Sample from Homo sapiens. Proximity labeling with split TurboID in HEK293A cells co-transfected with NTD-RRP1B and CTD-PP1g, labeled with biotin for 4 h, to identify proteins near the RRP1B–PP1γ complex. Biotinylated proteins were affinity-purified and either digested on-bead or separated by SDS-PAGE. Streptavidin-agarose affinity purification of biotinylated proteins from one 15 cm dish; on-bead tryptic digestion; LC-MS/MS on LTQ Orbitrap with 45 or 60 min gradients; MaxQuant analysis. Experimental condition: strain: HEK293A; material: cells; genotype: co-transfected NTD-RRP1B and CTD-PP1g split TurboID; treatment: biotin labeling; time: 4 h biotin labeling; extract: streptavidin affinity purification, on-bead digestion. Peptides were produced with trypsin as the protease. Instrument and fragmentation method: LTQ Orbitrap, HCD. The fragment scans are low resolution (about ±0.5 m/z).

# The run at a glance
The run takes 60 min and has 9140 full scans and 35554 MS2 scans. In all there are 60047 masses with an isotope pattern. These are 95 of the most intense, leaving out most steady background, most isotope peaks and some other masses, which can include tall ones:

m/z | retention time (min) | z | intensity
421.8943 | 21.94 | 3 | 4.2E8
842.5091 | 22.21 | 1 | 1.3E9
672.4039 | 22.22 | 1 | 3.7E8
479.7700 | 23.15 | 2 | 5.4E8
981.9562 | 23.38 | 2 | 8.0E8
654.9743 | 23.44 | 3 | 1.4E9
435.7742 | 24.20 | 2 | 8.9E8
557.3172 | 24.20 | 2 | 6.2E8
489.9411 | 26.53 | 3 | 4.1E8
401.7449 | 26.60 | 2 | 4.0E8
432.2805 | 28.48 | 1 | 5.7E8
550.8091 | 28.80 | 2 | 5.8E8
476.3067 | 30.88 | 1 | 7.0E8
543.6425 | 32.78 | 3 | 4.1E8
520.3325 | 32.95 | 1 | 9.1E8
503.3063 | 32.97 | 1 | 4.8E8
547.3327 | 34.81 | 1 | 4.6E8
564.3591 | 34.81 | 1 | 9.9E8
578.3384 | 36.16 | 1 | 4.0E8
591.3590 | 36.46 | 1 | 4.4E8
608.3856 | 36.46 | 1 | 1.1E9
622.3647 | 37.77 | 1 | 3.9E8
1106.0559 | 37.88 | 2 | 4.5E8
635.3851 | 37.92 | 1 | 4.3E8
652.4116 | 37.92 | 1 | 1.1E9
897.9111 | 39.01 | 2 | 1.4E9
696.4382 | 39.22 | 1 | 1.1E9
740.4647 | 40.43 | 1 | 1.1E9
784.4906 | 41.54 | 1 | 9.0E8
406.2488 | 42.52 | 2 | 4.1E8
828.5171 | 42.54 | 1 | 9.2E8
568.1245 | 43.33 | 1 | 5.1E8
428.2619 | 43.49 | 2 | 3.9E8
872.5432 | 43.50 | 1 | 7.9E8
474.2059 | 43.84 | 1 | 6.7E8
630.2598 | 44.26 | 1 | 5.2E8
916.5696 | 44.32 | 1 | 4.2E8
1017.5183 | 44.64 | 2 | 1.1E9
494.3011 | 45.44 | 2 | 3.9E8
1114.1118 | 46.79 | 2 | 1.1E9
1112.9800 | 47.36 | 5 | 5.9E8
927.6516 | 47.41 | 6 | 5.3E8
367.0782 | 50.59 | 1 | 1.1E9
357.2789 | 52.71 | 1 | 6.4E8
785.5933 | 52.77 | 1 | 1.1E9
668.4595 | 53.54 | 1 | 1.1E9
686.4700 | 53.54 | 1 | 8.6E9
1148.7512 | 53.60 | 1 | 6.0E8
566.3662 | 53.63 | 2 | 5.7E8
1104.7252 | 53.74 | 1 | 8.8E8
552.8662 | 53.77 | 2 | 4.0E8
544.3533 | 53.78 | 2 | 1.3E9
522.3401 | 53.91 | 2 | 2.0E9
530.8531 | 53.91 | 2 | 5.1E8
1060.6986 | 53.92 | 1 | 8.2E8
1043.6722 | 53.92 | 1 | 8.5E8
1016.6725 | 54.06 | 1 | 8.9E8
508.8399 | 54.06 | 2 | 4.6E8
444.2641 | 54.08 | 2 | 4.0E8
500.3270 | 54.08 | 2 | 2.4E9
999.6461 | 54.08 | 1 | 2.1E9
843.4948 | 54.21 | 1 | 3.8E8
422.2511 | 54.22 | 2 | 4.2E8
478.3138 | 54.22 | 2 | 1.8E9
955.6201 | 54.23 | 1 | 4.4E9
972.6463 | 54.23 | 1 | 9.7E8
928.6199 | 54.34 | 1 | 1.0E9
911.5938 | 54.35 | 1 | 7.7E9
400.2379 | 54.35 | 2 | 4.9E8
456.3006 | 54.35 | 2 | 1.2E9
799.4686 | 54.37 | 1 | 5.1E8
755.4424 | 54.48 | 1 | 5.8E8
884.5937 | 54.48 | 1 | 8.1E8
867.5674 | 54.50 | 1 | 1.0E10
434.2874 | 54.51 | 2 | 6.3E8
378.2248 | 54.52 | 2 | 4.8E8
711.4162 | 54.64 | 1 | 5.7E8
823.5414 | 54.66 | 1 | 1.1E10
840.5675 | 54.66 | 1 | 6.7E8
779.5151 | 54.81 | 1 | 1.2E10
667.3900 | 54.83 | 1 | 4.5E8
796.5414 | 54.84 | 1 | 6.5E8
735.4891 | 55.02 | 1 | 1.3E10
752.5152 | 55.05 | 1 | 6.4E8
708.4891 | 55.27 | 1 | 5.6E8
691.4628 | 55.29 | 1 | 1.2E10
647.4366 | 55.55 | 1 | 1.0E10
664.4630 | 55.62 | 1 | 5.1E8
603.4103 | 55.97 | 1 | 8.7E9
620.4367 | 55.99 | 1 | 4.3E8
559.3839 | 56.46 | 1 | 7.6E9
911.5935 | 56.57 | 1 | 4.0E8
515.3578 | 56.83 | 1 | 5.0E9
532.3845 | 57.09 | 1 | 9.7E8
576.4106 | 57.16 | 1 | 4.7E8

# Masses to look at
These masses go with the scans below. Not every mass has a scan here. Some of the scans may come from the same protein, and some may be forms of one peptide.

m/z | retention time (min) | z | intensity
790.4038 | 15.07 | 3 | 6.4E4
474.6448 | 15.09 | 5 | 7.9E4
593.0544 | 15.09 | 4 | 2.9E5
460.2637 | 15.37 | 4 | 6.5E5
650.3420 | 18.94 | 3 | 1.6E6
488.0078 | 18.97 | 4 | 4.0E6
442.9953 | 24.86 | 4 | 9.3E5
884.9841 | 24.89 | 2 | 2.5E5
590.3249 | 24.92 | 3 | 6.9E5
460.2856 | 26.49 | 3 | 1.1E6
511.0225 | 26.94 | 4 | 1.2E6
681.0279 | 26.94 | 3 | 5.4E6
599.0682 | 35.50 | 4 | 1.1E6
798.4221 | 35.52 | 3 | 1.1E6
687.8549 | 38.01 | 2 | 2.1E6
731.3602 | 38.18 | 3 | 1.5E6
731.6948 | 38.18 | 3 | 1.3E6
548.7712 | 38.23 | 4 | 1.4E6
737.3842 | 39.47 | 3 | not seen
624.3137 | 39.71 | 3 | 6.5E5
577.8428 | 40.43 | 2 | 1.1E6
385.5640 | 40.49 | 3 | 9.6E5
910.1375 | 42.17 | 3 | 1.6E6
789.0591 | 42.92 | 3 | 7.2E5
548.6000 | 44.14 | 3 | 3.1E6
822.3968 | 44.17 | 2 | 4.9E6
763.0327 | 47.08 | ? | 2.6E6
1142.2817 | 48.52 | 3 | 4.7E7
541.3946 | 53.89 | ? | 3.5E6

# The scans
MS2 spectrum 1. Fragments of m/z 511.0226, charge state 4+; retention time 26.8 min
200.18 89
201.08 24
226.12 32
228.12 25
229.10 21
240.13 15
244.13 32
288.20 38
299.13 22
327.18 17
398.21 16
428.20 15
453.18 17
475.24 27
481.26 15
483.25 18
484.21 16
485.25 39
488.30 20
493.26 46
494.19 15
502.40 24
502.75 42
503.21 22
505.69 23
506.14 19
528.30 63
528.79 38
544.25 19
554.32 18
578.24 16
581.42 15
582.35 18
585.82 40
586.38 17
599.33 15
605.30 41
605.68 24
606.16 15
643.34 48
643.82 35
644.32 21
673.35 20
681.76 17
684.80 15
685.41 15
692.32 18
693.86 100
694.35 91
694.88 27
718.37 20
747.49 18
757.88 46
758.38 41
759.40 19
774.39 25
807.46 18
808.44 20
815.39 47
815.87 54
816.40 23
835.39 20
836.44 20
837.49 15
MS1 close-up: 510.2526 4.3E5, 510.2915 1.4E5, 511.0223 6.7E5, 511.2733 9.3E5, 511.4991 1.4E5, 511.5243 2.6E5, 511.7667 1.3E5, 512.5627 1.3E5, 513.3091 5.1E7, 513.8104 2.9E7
Peaks accounted for: 288.20 [y(2)], 528.30 [y(9)^2+], 585.82 [y(10)^2+], 643.82 [y(11)^2+], 693.86 [y(12)^2+], 757.88 [y(13)^2+], 815.87 [y(14)^2+], 228.12 [b(2)], 299.13 [b(3)], 200.18 [a(2)]
Best match: NIALDKTDDSNPREAILR
P(correct): 99%
Protein: WD repeat-containing protein 70 (WDR70, Q9NW82)

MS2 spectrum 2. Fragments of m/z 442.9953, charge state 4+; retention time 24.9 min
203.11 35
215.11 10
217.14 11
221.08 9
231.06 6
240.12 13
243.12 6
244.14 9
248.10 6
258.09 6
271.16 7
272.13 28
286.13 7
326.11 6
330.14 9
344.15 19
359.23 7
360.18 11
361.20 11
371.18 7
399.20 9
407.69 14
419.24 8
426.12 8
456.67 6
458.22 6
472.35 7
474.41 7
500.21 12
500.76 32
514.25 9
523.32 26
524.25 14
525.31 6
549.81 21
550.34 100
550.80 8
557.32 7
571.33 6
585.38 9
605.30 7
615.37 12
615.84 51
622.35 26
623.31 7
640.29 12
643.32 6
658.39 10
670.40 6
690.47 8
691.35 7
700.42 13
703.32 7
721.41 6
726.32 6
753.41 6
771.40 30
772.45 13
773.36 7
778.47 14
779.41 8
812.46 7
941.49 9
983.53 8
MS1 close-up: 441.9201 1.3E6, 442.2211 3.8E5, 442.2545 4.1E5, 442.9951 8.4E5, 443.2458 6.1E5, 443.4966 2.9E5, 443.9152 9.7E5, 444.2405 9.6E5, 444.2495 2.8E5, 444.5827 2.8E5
Peaks accounted for: 360.18 [y(3)], 523.32 [y(4)], 622.35 [y(5)], 721.41 [y(6)], 778.47 [y(7)], 941.49 [y(8)], 550.34 [y(10)^2+], 643.32 [y(12)^2+], 243.12 [b(2)], 371.18 [b(3)], 271.16 [b(5)^2+], 670.40 [b(6)], 605.30 [y(5)-NH3], 215.11 [a(2) or y(2)-NH3], 361.20 [y(6)^2+ or y(10)-H2O^3+], 623.31 [y(5) iso1], 779.41 [y(7) iso1]
Best match: IEKIGEGTYGVVYKGR
P(correct): 99%
Protein: Cyclin-dependent kinase 1 (CDK1, P06493)

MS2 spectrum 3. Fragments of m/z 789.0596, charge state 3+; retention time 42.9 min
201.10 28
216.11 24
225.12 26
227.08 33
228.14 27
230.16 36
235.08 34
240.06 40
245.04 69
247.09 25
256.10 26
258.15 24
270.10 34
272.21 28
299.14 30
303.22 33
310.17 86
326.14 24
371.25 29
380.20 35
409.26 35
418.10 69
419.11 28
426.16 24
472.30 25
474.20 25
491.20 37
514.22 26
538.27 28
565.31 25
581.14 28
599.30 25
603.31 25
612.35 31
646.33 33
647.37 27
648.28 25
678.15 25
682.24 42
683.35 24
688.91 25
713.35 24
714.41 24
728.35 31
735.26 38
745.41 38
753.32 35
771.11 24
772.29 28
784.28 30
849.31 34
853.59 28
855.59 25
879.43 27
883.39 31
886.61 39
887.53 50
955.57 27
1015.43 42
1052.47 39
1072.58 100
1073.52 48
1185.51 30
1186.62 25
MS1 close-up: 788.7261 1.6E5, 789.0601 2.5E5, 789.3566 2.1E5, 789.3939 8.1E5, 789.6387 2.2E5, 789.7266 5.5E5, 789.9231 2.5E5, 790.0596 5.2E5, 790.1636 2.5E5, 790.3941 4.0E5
Peaks accounted for: 310.17 [y(2)], 409.26 [y(3)], 565.31 [y(5)], 728.35 [y(6)], 886.61 [y(8)], 1015.43 [y(9)], 1072.58 [y(10)], 1185.51 [y(11)], 303.22 [b(2)], 418.10 [b(3)], 581.14 [b(4)], 682.24 [b(5)], 1052.47 [b(8)], 419.11 [b(3) iso1], 683.35 [b(5) iso1], 1073.52 [y(10) iso1], 1186.62 [y(11) iso1]
Best match: [+42.0106]-MEDYTKIEKIGEGTYGVVYK
P(correct): 99%
Protein: Cyclin-dependent kinase 1 (CDK1, P06493)

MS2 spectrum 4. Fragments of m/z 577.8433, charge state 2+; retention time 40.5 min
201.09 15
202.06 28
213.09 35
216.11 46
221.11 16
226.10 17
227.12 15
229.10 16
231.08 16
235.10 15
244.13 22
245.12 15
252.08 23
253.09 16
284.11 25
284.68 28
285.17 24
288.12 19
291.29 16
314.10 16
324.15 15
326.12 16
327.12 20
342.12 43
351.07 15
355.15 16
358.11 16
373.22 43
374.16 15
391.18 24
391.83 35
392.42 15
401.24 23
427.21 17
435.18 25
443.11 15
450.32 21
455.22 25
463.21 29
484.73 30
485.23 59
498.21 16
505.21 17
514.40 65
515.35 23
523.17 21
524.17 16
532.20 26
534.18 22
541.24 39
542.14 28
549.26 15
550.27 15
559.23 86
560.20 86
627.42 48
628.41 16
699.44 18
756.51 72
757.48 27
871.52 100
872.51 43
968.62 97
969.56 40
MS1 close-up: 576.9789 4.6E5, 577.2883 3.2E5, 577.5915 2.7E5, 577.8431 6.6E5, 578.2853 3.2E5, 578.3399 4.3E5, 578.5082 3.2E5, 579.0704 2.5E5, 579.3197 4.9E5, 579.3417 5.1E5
Peaks accounted for: 288.12 [y(2)], 401.24 [y(3)], 514.40 [y(4)], 627.42 [y(5)], 756.51 [y(6)], 871.52 [y(7)], 968.62 [y(8)], 484.73 [y(8)^2+], 284.11 [b(3)], 515.35 [y(4) iso1], 628.41 [y(5) iso1], 757.48 [y(6) iso1], 872.51 [y(7) iso1], 969.56 [y(8) iso1]
Best match: SVPDEIILLR
P(correct): 99%
Protein: Leucine-rich repeat-containing protein 40 (LRRC40, Q9H9A6)

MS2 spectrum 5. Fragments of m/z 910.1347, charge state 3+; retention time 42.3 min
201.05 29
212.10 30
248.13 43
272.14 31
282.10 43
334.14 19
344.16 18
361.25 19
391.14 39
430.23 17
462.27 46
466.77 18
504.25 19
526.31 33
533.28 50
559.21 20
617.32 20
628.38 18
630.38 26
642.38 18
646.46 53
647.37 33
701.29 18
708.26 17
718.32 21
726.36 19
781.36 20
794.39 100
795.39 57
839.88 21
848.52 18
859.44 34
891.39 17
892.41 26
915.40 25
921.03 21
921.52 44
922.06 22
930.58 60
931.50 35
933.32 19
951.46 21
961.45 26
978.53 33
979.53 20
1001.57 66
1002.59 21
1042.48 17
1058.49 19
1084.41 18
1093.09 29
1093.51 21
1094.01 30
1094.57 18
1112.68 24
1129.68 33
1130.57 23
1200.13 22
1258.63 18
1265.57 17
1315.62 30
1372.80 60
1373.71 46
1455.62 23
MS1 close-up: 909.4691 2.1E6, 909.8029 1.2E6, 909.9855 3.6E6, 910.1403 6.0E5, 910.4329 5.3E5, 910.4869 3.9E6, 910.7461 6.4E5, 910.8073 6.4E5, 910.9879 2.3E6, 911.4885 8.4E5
Peaks accounted for: 272.14 [y(2)], 201.05 [y(3)^2+], 466.77 [y(7)^2+], 726.36 [y(12)^2+], 839.88 [y(14)^2+], 921.03 [y(15)^2+], 978.53 [y(16)^2+], 1042.48 [y(17)^2+], 1093.09 [y(18)^2+], 1200.13 [y(20)^2+], 430.23 [b(4)], 915.40 [y(7)-NH3], 1258.63 [b(11)-H2O]
Best match: QAETLTQDYIITPHALPMFREPR at M+1
P(correct): 90%
Protein: WD repeat-containing protein 70 (WDR70, Q9NW82)

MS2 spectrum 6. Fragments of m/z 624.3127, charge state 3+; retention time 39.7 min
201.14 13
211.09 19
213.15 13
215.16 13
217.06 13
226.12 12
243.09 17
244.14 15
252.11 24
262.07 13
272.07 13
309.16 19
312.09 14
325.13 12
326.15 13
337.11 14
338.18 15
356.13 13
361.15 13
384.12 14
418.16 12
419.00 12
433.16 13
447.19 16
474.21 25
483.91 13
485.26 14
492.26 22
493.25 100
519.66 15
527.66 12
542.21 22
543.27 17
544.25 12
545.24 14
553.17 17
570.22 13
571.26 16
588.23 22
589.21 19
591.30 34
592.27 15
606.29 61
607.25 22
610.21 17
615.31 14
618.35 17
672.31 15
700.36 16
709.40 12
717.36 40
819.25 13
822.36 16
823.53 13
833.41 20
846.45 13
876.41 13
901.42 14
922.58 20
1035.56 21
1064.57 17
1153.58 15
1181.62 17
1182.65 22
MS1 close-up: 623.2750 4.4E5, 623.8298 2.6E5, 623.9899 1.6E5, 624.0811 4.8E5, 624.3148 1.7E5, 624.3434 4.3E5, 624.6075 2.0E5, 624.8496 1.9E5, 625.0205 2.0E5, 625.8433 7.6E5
Peaks accounted for: 519.66 [y(8)^2+], 822.36 [y(13)^2+], 591.30 [b(5)], 833.41 [b(7)], 1035.56 [b(9)], 1182.65 [b(10)], 211.09 [b(2)-NH3], 592.27 [b(5) iso1]
Best match: ARTFDLEAMFEQTRR
P(correct): 80%
Protein: WD repeat-containing protein 70 (WDR70, Q9NW82), if the peptide is right

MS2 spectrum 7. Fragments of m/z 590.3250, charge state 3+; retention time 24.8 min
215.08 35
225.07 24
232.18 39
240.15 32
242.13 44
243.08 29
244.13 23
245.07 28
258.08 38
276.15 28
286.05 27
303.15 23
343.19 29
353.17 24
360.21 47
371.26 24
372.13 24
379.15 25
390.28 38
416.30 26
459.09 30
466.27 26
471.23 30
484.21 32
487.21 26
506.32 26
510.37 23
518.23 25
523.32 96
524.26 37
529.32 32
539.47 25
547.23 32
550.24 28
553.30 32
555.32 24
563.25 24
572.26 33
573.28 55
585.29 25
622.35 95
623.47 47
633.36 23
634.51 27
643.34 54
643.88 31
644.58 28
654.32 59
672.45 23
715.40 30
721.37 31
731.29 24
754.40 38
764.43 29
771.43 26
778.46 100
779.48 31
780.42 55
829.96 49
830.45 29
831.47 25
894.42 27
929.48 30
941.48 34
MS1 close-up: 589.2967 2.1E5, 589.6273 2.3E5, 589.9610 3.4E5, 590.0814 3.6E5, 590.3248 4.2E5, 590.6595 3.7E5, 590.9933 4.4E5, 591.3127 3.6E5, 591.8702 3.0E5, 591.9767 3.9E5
Same neutral mass as scan 2, in a different charge state and at about the same time. Shared peaks include scan 2's y(3), y(4), y(5), y(6), y(7), y(8), y(10)^2+ and y(12)^2+.
Peaks accounted for: 232.18 [y(2)], 360.21 [y(3)], 523.32 [y(4)], 622.35 [y(5)], 721.37 [y(6)], 778.46 [y(7)], 941.48 [y(8)], 471.23 [y(8)^2+], 550.24 [y(10)^2+], 643.34 [y(12)^2+], 371.26 [b(3)], 484.21 [b(4)], 225.07 [b(2)-H2O], 353.17 [b(3)-H2O], 466.27 [b(4)-H2O], 487.21 [b(9)-H2O^2+], 215.08 [a(2)], 343.19 [a(3) or y(3)-NH3], 524.26 [y(4) iso1], 623.47 [y(5) iso1], 779.48 [y(7) iso1]
Best match: IEKIGEGTYGVVYKGR
P(correct): 99%
Protein: Cyclin-dependent kinase 1 (CDK1, P06493)

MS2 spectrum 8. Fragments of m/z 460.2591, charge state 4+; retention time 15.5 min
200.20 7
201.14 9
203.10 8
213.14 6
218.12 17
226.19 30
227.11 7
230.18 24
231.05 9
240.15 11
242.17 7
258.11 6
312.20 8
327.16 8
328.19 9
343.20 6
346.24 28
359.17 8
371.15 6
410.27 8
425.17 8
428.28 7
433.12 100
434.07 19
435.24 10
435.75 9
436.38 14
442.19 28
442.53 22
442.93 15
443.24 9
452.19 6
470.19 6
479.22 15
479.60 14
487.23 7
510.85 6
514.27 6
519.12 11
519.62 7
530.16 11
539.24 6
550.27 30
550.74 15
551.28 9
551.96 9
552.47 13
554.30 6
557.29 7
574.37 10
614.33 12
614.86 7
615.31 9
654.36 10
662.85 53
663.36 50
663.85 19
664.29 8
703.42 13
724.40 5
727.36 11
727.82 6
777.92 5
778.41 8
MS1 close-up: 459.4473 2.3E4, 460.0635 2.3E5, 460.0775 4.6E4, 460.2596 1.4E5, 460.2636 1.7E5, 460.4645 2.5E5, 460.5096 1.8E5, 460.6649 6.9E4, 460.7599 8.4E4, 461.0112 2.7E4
Peaks accounted for: 359.17 [y(3)], 550.27 [y(9)^2+], 614.33 [y(10)^2+], 663.36 [y(11)^2+], 727.36 [y(12)^2+], 777.92 [y(13)^2+], 519.12 [y(13)^3+], 514.27 [b(5)], 724.40 [y(6)-NH3]
Best match: AIVTEPKTEKPERPSR
P(correct): 99%
Protein: Kinesin-like protein KIF23 (KIF23, Q02241)

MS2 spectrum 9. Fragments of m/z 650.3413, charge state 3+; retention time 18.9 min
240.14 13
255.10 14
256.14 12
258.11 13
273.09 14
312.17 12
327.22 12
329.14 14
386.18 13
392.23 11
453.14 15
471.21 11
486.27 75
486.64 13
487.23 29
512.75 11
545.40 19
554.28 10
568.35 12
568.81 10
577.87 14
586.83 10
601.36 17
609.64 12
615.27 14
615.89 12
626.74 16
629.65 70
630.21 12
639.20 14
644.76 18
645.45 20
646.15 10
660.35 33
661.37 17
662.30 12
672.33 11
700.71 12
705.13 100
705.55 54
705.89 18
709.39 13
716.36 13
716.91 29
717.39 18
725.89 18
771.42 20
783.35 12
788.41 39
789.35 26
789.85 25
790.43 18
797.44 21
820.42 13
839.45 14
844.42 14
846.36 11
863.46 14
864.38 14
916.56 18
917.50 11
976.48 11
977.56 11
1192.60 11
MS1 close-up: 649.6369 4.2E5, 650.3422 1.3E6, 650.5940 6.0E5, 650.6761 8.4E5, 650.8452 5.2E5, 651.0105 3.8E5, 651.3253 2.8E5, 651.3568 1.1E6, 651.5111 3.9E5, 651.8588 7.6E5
Peaks accounted for: 545.40 [y(4)], 660.35 [y(5)], 788.41 [y(6)], 916.56 [y(7)], 1192.60 [y(9)], 839.45 [y(13)^2+], 273.09 [b(3)], 645.45 [b(11)^2+], 771.42 [y(6)-NH3], 255.10 [b(3)-H2O], 917.50 [y(7) iso1]
Best match: ANSVKQEFEKQDELKR
P(correct): 99%
Protein: Cullin-associated NEDD8-dissociated protein 1 (CAND1, Q86VP6)

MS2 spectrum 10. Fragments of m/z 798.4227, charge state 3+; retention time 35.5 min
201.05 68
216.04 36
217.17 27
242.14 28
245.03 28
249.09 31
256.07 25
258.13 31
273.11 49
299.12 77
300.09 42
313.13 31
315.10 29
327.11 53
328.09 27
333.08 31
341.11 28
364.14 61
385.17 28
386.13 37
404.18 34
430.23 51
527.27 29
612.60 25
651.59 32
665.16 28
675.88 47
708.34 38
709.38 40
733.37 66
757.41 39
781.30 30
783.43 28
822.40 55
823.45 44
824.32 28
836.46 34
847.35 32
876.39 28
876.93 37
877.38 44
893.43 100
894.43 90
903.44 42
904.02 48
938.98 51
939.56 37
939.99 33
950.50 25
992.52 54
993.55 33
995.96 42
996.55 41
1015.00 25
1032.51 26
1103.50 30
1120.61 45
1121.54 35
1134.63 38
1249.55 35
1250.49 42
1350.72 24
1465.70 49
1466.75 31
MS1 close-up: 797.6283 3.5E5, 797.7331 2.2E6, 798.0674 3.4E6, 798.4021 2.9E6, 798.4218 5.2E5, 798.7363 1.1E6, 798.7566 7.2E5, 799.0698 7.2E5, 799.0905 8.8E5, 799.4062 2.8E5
Peaks accounted for: 430.23 [y(4)], 708.34 [y(6)], 836.46 [y(7)], 1134.63 [y(10)], 1350.72 [y(12)], 675.88 [y(12)^2+], 1465.70 [y(13)], 733.37 [y(13)^2+], 847.35 [y(15)^2+], 903.44 [y(16)^2+], 938.98 [y(17)^2+], 995.96 [y(18)^2+], 333.08 [b(3)], 404.18 [b(4)], 341.11 [y(3)-H2O], 527.27 [y(5)-H2O], 315.10 [b(3)-H2O], 1466.75 [y(13) iso1]
Best match: MSNALAIQVDSEGKIKYDAIAR
P(correct): 99%
Protein: SNW domain-containing protein 1 (SNW1, Q13573)

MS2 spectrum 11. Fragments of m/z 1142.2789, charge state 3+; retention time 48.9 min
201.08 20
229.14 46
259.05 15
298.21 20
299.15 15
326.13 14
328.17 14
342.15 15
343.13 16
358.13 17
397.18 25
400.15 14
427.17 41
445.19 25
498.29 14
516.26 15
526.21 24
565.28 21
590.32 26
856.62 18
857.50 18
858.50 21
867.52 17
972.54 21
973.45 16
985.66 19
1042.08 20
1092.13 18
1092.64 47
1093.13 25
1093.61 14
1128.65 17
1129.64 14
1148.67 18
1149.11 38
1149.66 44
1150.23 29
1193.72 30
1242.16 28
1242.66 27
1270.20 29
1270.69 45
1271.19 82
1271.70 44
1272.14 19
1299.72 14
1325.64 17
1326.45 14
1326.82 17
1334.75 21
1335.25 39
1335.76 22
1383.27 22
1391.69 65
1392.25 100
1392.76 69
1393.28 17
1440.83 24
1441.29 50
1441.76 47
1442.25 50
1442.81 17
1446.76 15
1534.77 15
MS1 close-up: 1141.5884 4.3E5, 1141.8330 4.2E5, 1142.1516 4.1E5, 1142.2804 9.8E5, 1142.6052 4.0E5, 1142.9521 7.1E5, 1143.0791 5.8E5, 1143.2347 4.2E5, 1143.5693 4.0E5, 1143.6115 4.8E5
Peaks accounted for: none made
Best match: unassigned

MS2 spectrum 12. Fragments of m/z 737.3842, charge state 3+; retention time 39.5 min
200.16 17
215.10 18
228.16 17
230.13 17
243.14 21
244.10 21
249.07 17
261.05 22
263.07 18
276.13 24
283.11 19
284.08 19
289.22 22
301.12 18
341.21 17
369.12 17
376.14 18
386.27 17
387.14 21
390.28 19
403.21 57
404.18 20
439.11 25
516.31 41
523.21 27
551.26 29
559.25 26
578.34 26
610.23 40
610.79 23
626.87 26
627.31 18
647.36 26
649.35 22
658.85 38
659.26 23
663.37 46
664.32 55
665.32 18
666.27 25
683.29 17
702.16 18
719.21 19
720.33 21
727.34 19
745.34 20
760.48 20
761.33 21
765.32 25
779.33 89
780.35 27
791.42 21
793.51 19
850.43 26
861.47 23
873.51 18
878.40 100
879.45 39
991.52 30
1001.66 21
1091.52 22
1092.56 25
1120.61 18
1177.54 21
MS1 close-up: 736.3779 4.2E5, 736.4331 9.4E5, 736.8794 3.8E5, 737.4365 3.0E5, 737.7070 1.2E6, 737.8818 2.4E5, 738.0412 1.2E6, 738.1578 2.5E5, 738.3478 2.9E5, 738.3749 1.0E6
Peaks accounted for: none made
Best match: not identified

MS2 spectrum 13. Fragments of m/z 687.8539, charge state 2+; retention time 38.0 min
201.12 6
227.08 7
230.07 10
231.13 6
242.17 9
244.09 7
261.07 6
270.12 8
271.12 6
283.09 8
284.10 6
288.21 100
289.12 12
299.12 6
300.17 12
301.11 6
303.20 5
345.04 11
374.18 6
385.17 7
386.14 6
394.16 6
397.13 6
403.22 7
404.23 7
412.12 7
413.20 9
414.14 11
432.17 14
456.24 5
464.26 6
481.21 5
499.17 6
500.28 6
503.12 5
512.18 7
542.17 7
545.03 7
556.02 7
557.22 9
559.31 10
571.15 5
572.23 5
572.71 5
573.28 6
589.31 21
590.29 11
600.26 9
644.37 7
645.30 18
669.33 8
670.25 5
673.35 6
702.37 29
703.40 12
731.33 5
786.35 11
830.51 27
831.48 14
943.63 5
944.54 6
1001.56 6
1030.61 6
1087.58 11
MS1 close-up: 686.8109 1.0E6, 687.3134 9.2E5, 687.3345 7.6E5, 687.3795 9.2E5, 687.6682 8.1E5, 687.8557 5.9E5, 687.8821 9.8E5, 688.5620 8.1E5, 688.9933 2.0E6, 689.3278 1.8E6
Peaks accounted for: 288.21 [y(2)], 403.22 [y(3)], 589.31 [y(4)], 702.37 [y(5)], 830.51 [y(6)], 943.63 [y(7)], 1030.61 [y(8)], 573.28 [y(9)^2+], 230.07 [b(3)], 345.04 [b(4)], 432.17 [b(5)], 673.35 [b(7)], 786.35 [b(8)], 1087.58 [b(10)], 270.12 [y(2)-H2O], 414.14 [b(5)-H2O], 404.23 [a(5)], 645.30 [a(7)], 703.40 [y(5) iso1], 831.48 [y(6) iso1]
Best match: GGDDSLKLWDIR
P(correct): 99%
Protein: WD repeat-containing protein 70 (WDR70, Q9NW82)

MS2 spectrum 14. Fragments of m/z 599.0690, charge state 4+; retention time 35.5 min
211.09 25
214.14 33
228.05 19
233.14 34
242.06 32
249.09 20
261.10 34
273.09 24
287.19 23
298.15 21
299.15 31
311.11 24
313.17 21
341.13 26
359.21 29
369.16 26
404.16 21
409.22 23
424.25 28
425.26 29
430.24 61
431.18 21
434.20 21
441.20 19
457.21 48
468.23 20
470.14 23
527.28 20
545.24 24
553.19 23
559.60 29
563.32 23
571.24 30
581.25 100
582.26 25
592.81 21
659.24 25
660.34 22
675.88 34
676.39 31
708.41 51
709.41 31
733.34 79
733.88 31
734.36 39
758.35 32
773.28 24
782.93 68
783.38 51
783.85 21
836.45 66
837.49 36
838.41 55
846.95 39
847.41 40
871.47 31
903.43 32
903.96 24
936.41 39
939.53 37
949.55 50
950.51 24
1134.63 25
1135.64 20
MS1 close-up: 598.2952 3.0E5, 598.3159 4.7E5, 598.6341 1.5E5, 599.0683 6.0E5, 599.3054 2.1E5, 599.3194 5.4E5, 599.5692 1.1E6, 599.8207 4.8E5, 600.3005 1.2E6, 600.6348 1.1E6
Same neutral mass as scan 10, in a different charge state and at about the same time. Recurring here: that scan's y(4), y(6), y(7), y(10), y(12)^2+, y(13)^2+, y(15)^2+ and y(16)^2+.
Peaks accounted for: 359.21 [y(3)], 430.24 [y(4)], 545.24 [y(5)], 708.41 [y(6)], 836.45 [y(7)], 949.55 [y(8)], 1134.63 [y(10)], 675.88 [y(12)^2+], 733.34 [y(13)^2+], 782.93 [y(14)^2+], 847.41 [y(15)^2+], 903.43 [y(16)^2+], 404.16 [b(4)], 659.24 [b(13)^2+], 228.05 [y(2)-H2O], 341.13 [y(3)-H2O], 527.28 [y(5)-H2O], 431.18 [y(4) iso1], 837.49 [y(7) iso1], 950.51 [y(8) iso1], 1135.64 [y(10) iso1]
Best match: MSNALAIQVDSEGKIKYDAIAR
P(correct): 99%
Protein: SNW domain-containing protein 1 (SNW1, Q13573)

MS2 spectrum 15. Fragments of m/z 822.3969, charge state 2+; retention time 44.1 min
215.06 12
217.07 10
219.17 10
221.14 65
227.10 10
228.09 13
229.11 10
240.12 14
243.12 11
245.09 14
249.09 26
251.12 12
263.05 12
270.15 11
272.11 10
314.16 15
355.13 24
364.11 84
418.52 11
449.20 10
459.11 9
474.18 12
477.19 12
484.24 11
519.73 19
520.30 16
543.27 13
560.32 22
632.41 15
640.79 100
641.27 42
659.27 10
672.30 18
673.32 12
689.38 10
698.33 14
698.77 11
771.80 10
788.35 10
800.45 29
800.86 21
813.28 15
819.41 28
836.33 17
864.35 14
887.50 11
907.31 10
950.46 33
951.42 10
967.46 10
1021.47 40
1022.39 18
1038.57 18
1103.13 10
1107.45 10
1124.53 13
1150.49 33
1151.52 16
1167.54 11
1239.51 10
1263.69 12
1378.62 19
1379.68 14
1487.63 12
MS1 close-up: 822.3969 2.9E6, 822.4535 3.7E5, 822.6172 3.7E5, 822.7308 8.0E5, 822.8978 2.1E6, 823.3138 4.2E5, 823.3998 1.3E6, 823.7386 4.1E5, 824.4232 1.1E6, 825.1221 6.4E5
Peaks accounted for: 560.32 [y(4)], 689.38 [y(5)], 836.33 [y(6)], 967.46 [y(7)], 484.24 [y(7)^2+], 1038.57 [y(8)], 519.73 [y(8)^2+], 1167.54 [y(9)], 640.79 [y(10)^2+], 698.33 [y(11)^2+], 771.80 [y(12)^2+], 249.09 [b(2)], 364.11 [b(3)], 477.19 [b(4)], 314.16 [y(2)-NH3], 543.27 [y(4)-NH3], 672.30 [y(5)-NH3], 819.41 [y(6)-NH3], 950.46 [y(7)-NH3], 1021.47 [y(8)-NH3], 1150.49 [y(9)-NH3], 1378.62 [y(11)-NH3], 459.11 [b(4)-H2O], 659.27 [b(6)-H2O], 221.14 [a(2)], 449.20 [a(4)], 813.28 [parent-H2O^2+], 951.42 [y(7)-NH3 iso1], 1022.39 [y(8)-NH3 iso1], 1151.52 [y(9)-NH3 iso1], 1379.68 [y(11)-NH3 iso1]
Best match: TFDLEAMFEQTRR
P(correct): 99%
Protein: WD repeat-containing protein 70 (WDR70, Q9NW82)

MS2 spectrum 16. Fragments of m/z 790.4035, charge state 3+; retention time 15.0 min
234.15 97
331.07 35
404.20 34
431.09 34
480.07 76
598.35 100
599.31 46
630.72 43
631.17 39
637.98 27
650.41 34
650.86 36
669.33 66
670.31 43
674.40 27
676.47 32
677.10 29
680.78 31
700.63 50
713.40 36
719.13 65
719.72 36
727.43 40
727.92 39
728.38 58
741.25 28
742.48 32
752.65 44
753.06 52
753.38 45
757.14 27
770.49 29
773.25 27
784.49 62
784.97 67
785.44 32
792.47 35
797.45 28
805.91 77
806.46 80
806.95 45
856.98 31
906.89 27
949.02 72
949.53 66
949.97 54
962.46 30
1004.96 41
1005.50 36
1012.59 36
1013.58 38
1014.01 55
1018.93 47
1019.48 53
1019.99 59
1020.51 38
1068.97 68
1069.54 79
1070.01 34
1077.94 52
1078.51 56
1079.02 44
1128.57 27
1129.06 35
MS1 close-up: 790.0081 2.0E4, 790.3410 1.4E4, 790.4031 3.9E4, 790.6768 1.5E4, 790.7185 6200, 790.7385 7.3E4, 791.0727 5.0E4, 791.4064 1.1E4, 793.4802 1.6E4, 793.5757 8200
Peaks accounted for: 234.15 [y(2)], 404.20 [y(4)], 727.43 [y(7)], 1012.59 [y(9)], 728.38 [y(13)^2+], 949.02 [y(17)^2+], 1013.58 [y(18)^2+], 1078.51 [y(19)^2+], 1129.06 [y(20)^2+], 1019.48 [b(18)^2+], 770.49 [b(7)-NH3], 784.49 [parent-H2O^3+]
Best match: LTEEGQEKGKEQERPPEAVSK
P(correct): 99%
Protein: Nuclear speckle splicing regulatory protein 1 (NSRP1, Q9H0G5)

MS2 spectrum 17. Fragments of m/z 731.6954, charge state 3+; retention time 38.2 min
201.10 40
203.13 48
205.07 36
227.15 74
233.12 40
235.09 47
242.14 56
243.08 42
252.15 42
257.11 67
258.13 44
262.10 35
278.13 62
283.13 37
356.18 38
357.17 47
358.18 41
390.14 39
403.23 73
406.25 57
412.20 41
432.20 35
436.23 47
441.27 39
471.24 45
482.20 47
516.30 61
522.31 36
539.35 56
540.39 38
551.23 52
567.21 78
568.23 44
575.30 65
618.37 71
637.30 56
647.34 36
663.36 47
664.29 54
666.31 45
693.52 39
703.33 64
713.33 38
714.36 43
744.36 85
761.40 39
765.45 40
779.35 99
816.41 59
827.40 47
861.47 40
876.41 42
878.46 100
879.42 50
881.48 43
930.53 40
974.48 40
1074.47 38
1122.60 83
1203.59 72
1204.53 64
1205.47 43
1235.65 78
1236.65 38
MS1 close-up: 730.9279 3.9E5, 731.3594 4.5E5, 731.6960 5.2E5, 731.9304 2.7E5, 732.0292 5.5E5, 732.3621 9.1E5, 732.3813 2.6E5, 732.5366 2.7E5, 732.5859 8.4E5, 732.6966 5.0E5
Peaks accounted for: 278.13 [y(2)], 406.25 [y(3)], 647.34 [y(5)], 761.40 [y(6)], 876.41 [y(7)], 203.13 [b(2)], 567.21 [b(5)], 664.29 [b(6)], 827.40 [b(7)], 974.48 [b(8)], 1203.59 [b(10)], 1204.53 [b(10) iso1]
Best match: MALNHPYFNDLDNQIKKM at M+1
P(correct): 99%
Protein: Cyclin-dependent kinase 1 (CDK1, P06493)

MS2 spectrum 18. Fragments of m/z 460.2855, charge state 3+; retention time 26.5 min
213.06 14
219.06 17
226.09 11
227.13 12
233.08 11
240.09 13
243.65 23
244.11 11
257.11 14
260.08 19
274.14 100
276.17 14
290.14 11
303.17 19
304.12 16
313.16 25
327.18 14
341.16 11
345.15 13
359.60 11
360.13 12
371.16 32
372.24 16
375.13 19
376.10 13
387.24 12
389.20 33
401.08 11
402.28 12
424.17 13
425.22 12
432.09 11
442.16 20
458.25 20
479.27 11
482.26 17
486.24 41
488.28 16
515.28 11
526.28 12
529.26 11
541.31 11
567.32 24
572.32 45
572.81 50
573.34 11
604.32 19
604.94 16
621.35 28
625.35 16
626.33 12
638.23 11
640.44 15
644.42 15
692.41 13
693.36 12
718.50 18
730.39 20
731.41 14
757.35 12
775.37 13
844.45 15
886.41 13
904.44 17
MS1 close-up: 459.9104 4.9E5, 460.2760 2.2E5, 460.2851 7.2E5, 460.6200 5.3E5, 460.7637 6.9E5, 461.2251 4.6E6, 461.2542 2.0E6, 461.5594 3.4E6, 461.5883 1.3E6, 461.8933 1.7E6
Peaks accounted for: 303.17 [y(3)], 402.28 [y(4)], 515.28 [y(5)], 844.45 [y(8)], 640.44 [y(12)^2+], 341.16 [b(3)], 313.16 [a(3)], 567.32 [b(11)^2+ or y(11)-H2O^2+]
Best match: VKLGHTDILVGVK
P(correct): 85%
Protein: Exosome complex component RRP42 (EXOSC7, Q15024)

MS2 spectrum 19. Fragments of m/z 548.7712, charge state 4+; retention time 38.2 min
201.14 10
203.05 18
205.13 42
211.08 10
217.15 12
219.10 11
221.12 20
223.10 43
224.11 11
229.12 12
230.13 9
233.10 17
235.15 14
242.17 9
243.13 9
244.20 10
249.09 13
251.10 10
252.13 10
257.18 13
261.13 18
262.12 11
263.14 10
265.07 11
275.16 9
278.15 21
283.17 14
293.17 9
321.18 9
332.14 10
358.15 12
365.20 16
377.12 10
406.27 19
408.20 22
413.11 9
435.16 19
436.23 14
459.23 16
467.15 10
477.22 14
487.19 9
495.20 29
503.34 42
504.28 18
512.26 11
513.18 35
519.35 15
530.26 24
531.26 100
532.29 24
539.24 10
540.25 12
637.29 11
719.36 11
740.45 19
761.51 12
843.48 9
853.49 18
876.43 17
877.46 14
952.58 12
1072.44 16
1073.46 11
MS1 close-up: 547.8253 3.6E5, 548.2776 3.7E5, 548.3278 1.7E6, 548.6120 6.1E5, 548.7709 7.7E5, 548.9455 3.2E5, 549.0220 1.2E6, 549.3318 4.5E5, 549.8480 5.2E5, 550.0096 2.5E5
Peaks accounted for: 278.15 [y(2)], 406.27 [y(3)], 519.35 [y(4)], 761.51 [y(6)], 876.43 [y(7)], 203.05 [b(2)], 261.13 [y(2)-NH3], 539.24 [a(5)]
Best match: MALNHPYFNDLDNQIKKM
P(correct): 90%
Protein: Cyclin-dependent kinase 1 (CDK1, P06493)

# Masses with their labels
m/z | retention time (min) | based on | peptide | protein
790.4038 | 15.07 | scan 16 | LTEEGQEKGKEQERPPEAVSK | NSRP1
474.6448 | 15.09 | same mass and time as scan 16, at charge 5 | LTEEGQEKGKEQERPPEAVSK | NSRP1
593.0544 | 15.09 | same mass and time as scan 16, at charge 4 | LTEEGQEKGKEQERPPEAVSK | NSRP1
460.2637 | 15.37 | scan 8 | AIVTEPKTEKPERPSR | KIF23
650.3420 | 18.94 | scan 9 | ANSVKQEFEKQDELKR | CAND1
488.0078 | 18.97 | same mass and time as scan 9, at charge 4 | ANSVKQEFEKQDELKR | CAND1
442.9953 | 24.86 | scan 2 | IEKIGEGTYGVVYKGR | CDK1
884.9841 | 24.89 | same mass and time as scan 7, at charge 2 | IEKIGEGTYGVVYKGR | CDK1
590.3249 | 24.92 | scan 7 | IEKIGEGTYGVVYKGR | CDK1
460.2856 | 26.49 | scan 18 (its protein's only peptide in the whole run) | VKLGHTDILVGVK | EXOSC7 (rests on one peptide)
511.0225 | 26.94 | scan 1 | NIALDKTDDSNPREAILR | WDR70
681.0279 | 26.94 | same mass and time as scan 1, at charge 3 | NIALDKTDDSNPREAILR | WDR70
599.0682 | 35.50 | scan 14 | MSNALAIQVDSEGKIKYDAIAR | SNW1
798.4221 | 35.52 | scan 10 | MSNALAIQVDSEGKIKYDAIAR | SNW1
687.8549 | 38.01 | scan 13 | GGDDSLKLWDIR | WDR70
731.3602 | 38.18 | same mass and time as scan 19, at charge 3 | MALNHPYFNDLDNQIKKM | CDK1
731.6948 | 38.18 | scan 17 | MALNHPYFNDLDNQIKKM at M+1 | CDK1
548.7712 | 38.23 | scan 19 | MALNHPYFNDLDNQIKKM | CDK1
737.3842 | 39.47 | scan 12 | unknown | -
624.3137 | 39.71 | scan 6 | ARTFDLEAMFEQTRR (uncertain) | WDR70, if the peptide is right
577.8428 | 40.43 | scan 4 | SVPDEIILLR | LRRC40
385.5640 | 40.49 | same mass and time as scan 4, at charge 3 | SVPDEIILLR | LRRC40
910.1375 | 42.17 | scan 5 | QAETLTQDYIITPHALPMFREPR at M+1 | WDR70
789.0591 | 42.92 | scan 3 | [+42.0106]-MEDYTKIEKIGEGTYGVVYK | CDK1
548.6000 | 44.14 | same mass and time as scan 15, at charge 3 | TFDLEAMFEQTRR | WDR70
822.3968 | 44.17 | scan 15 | TFDLEAMFEQTRR | WDR70
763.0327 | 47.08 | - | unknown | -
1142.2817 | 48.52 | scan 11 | unknown | -
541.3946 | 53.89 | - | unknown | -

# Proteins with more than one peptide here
- Scans 1, 5, 13 and 15: 4 peptides of WD repeat-containing protein 70 (WDR70, Q9NW82). These scans cover residues 36-48, 397-408, 521-543 and 591-608 of its 654 residues. Scan 6 may belong here too.
- Scans 2, 3, 7, 17 and 19: 3 peptides of Cyclin-dependent kinase 1 (CDK1, P06493). These scans cover residues 1-22 and 280-297 of its 297 residues.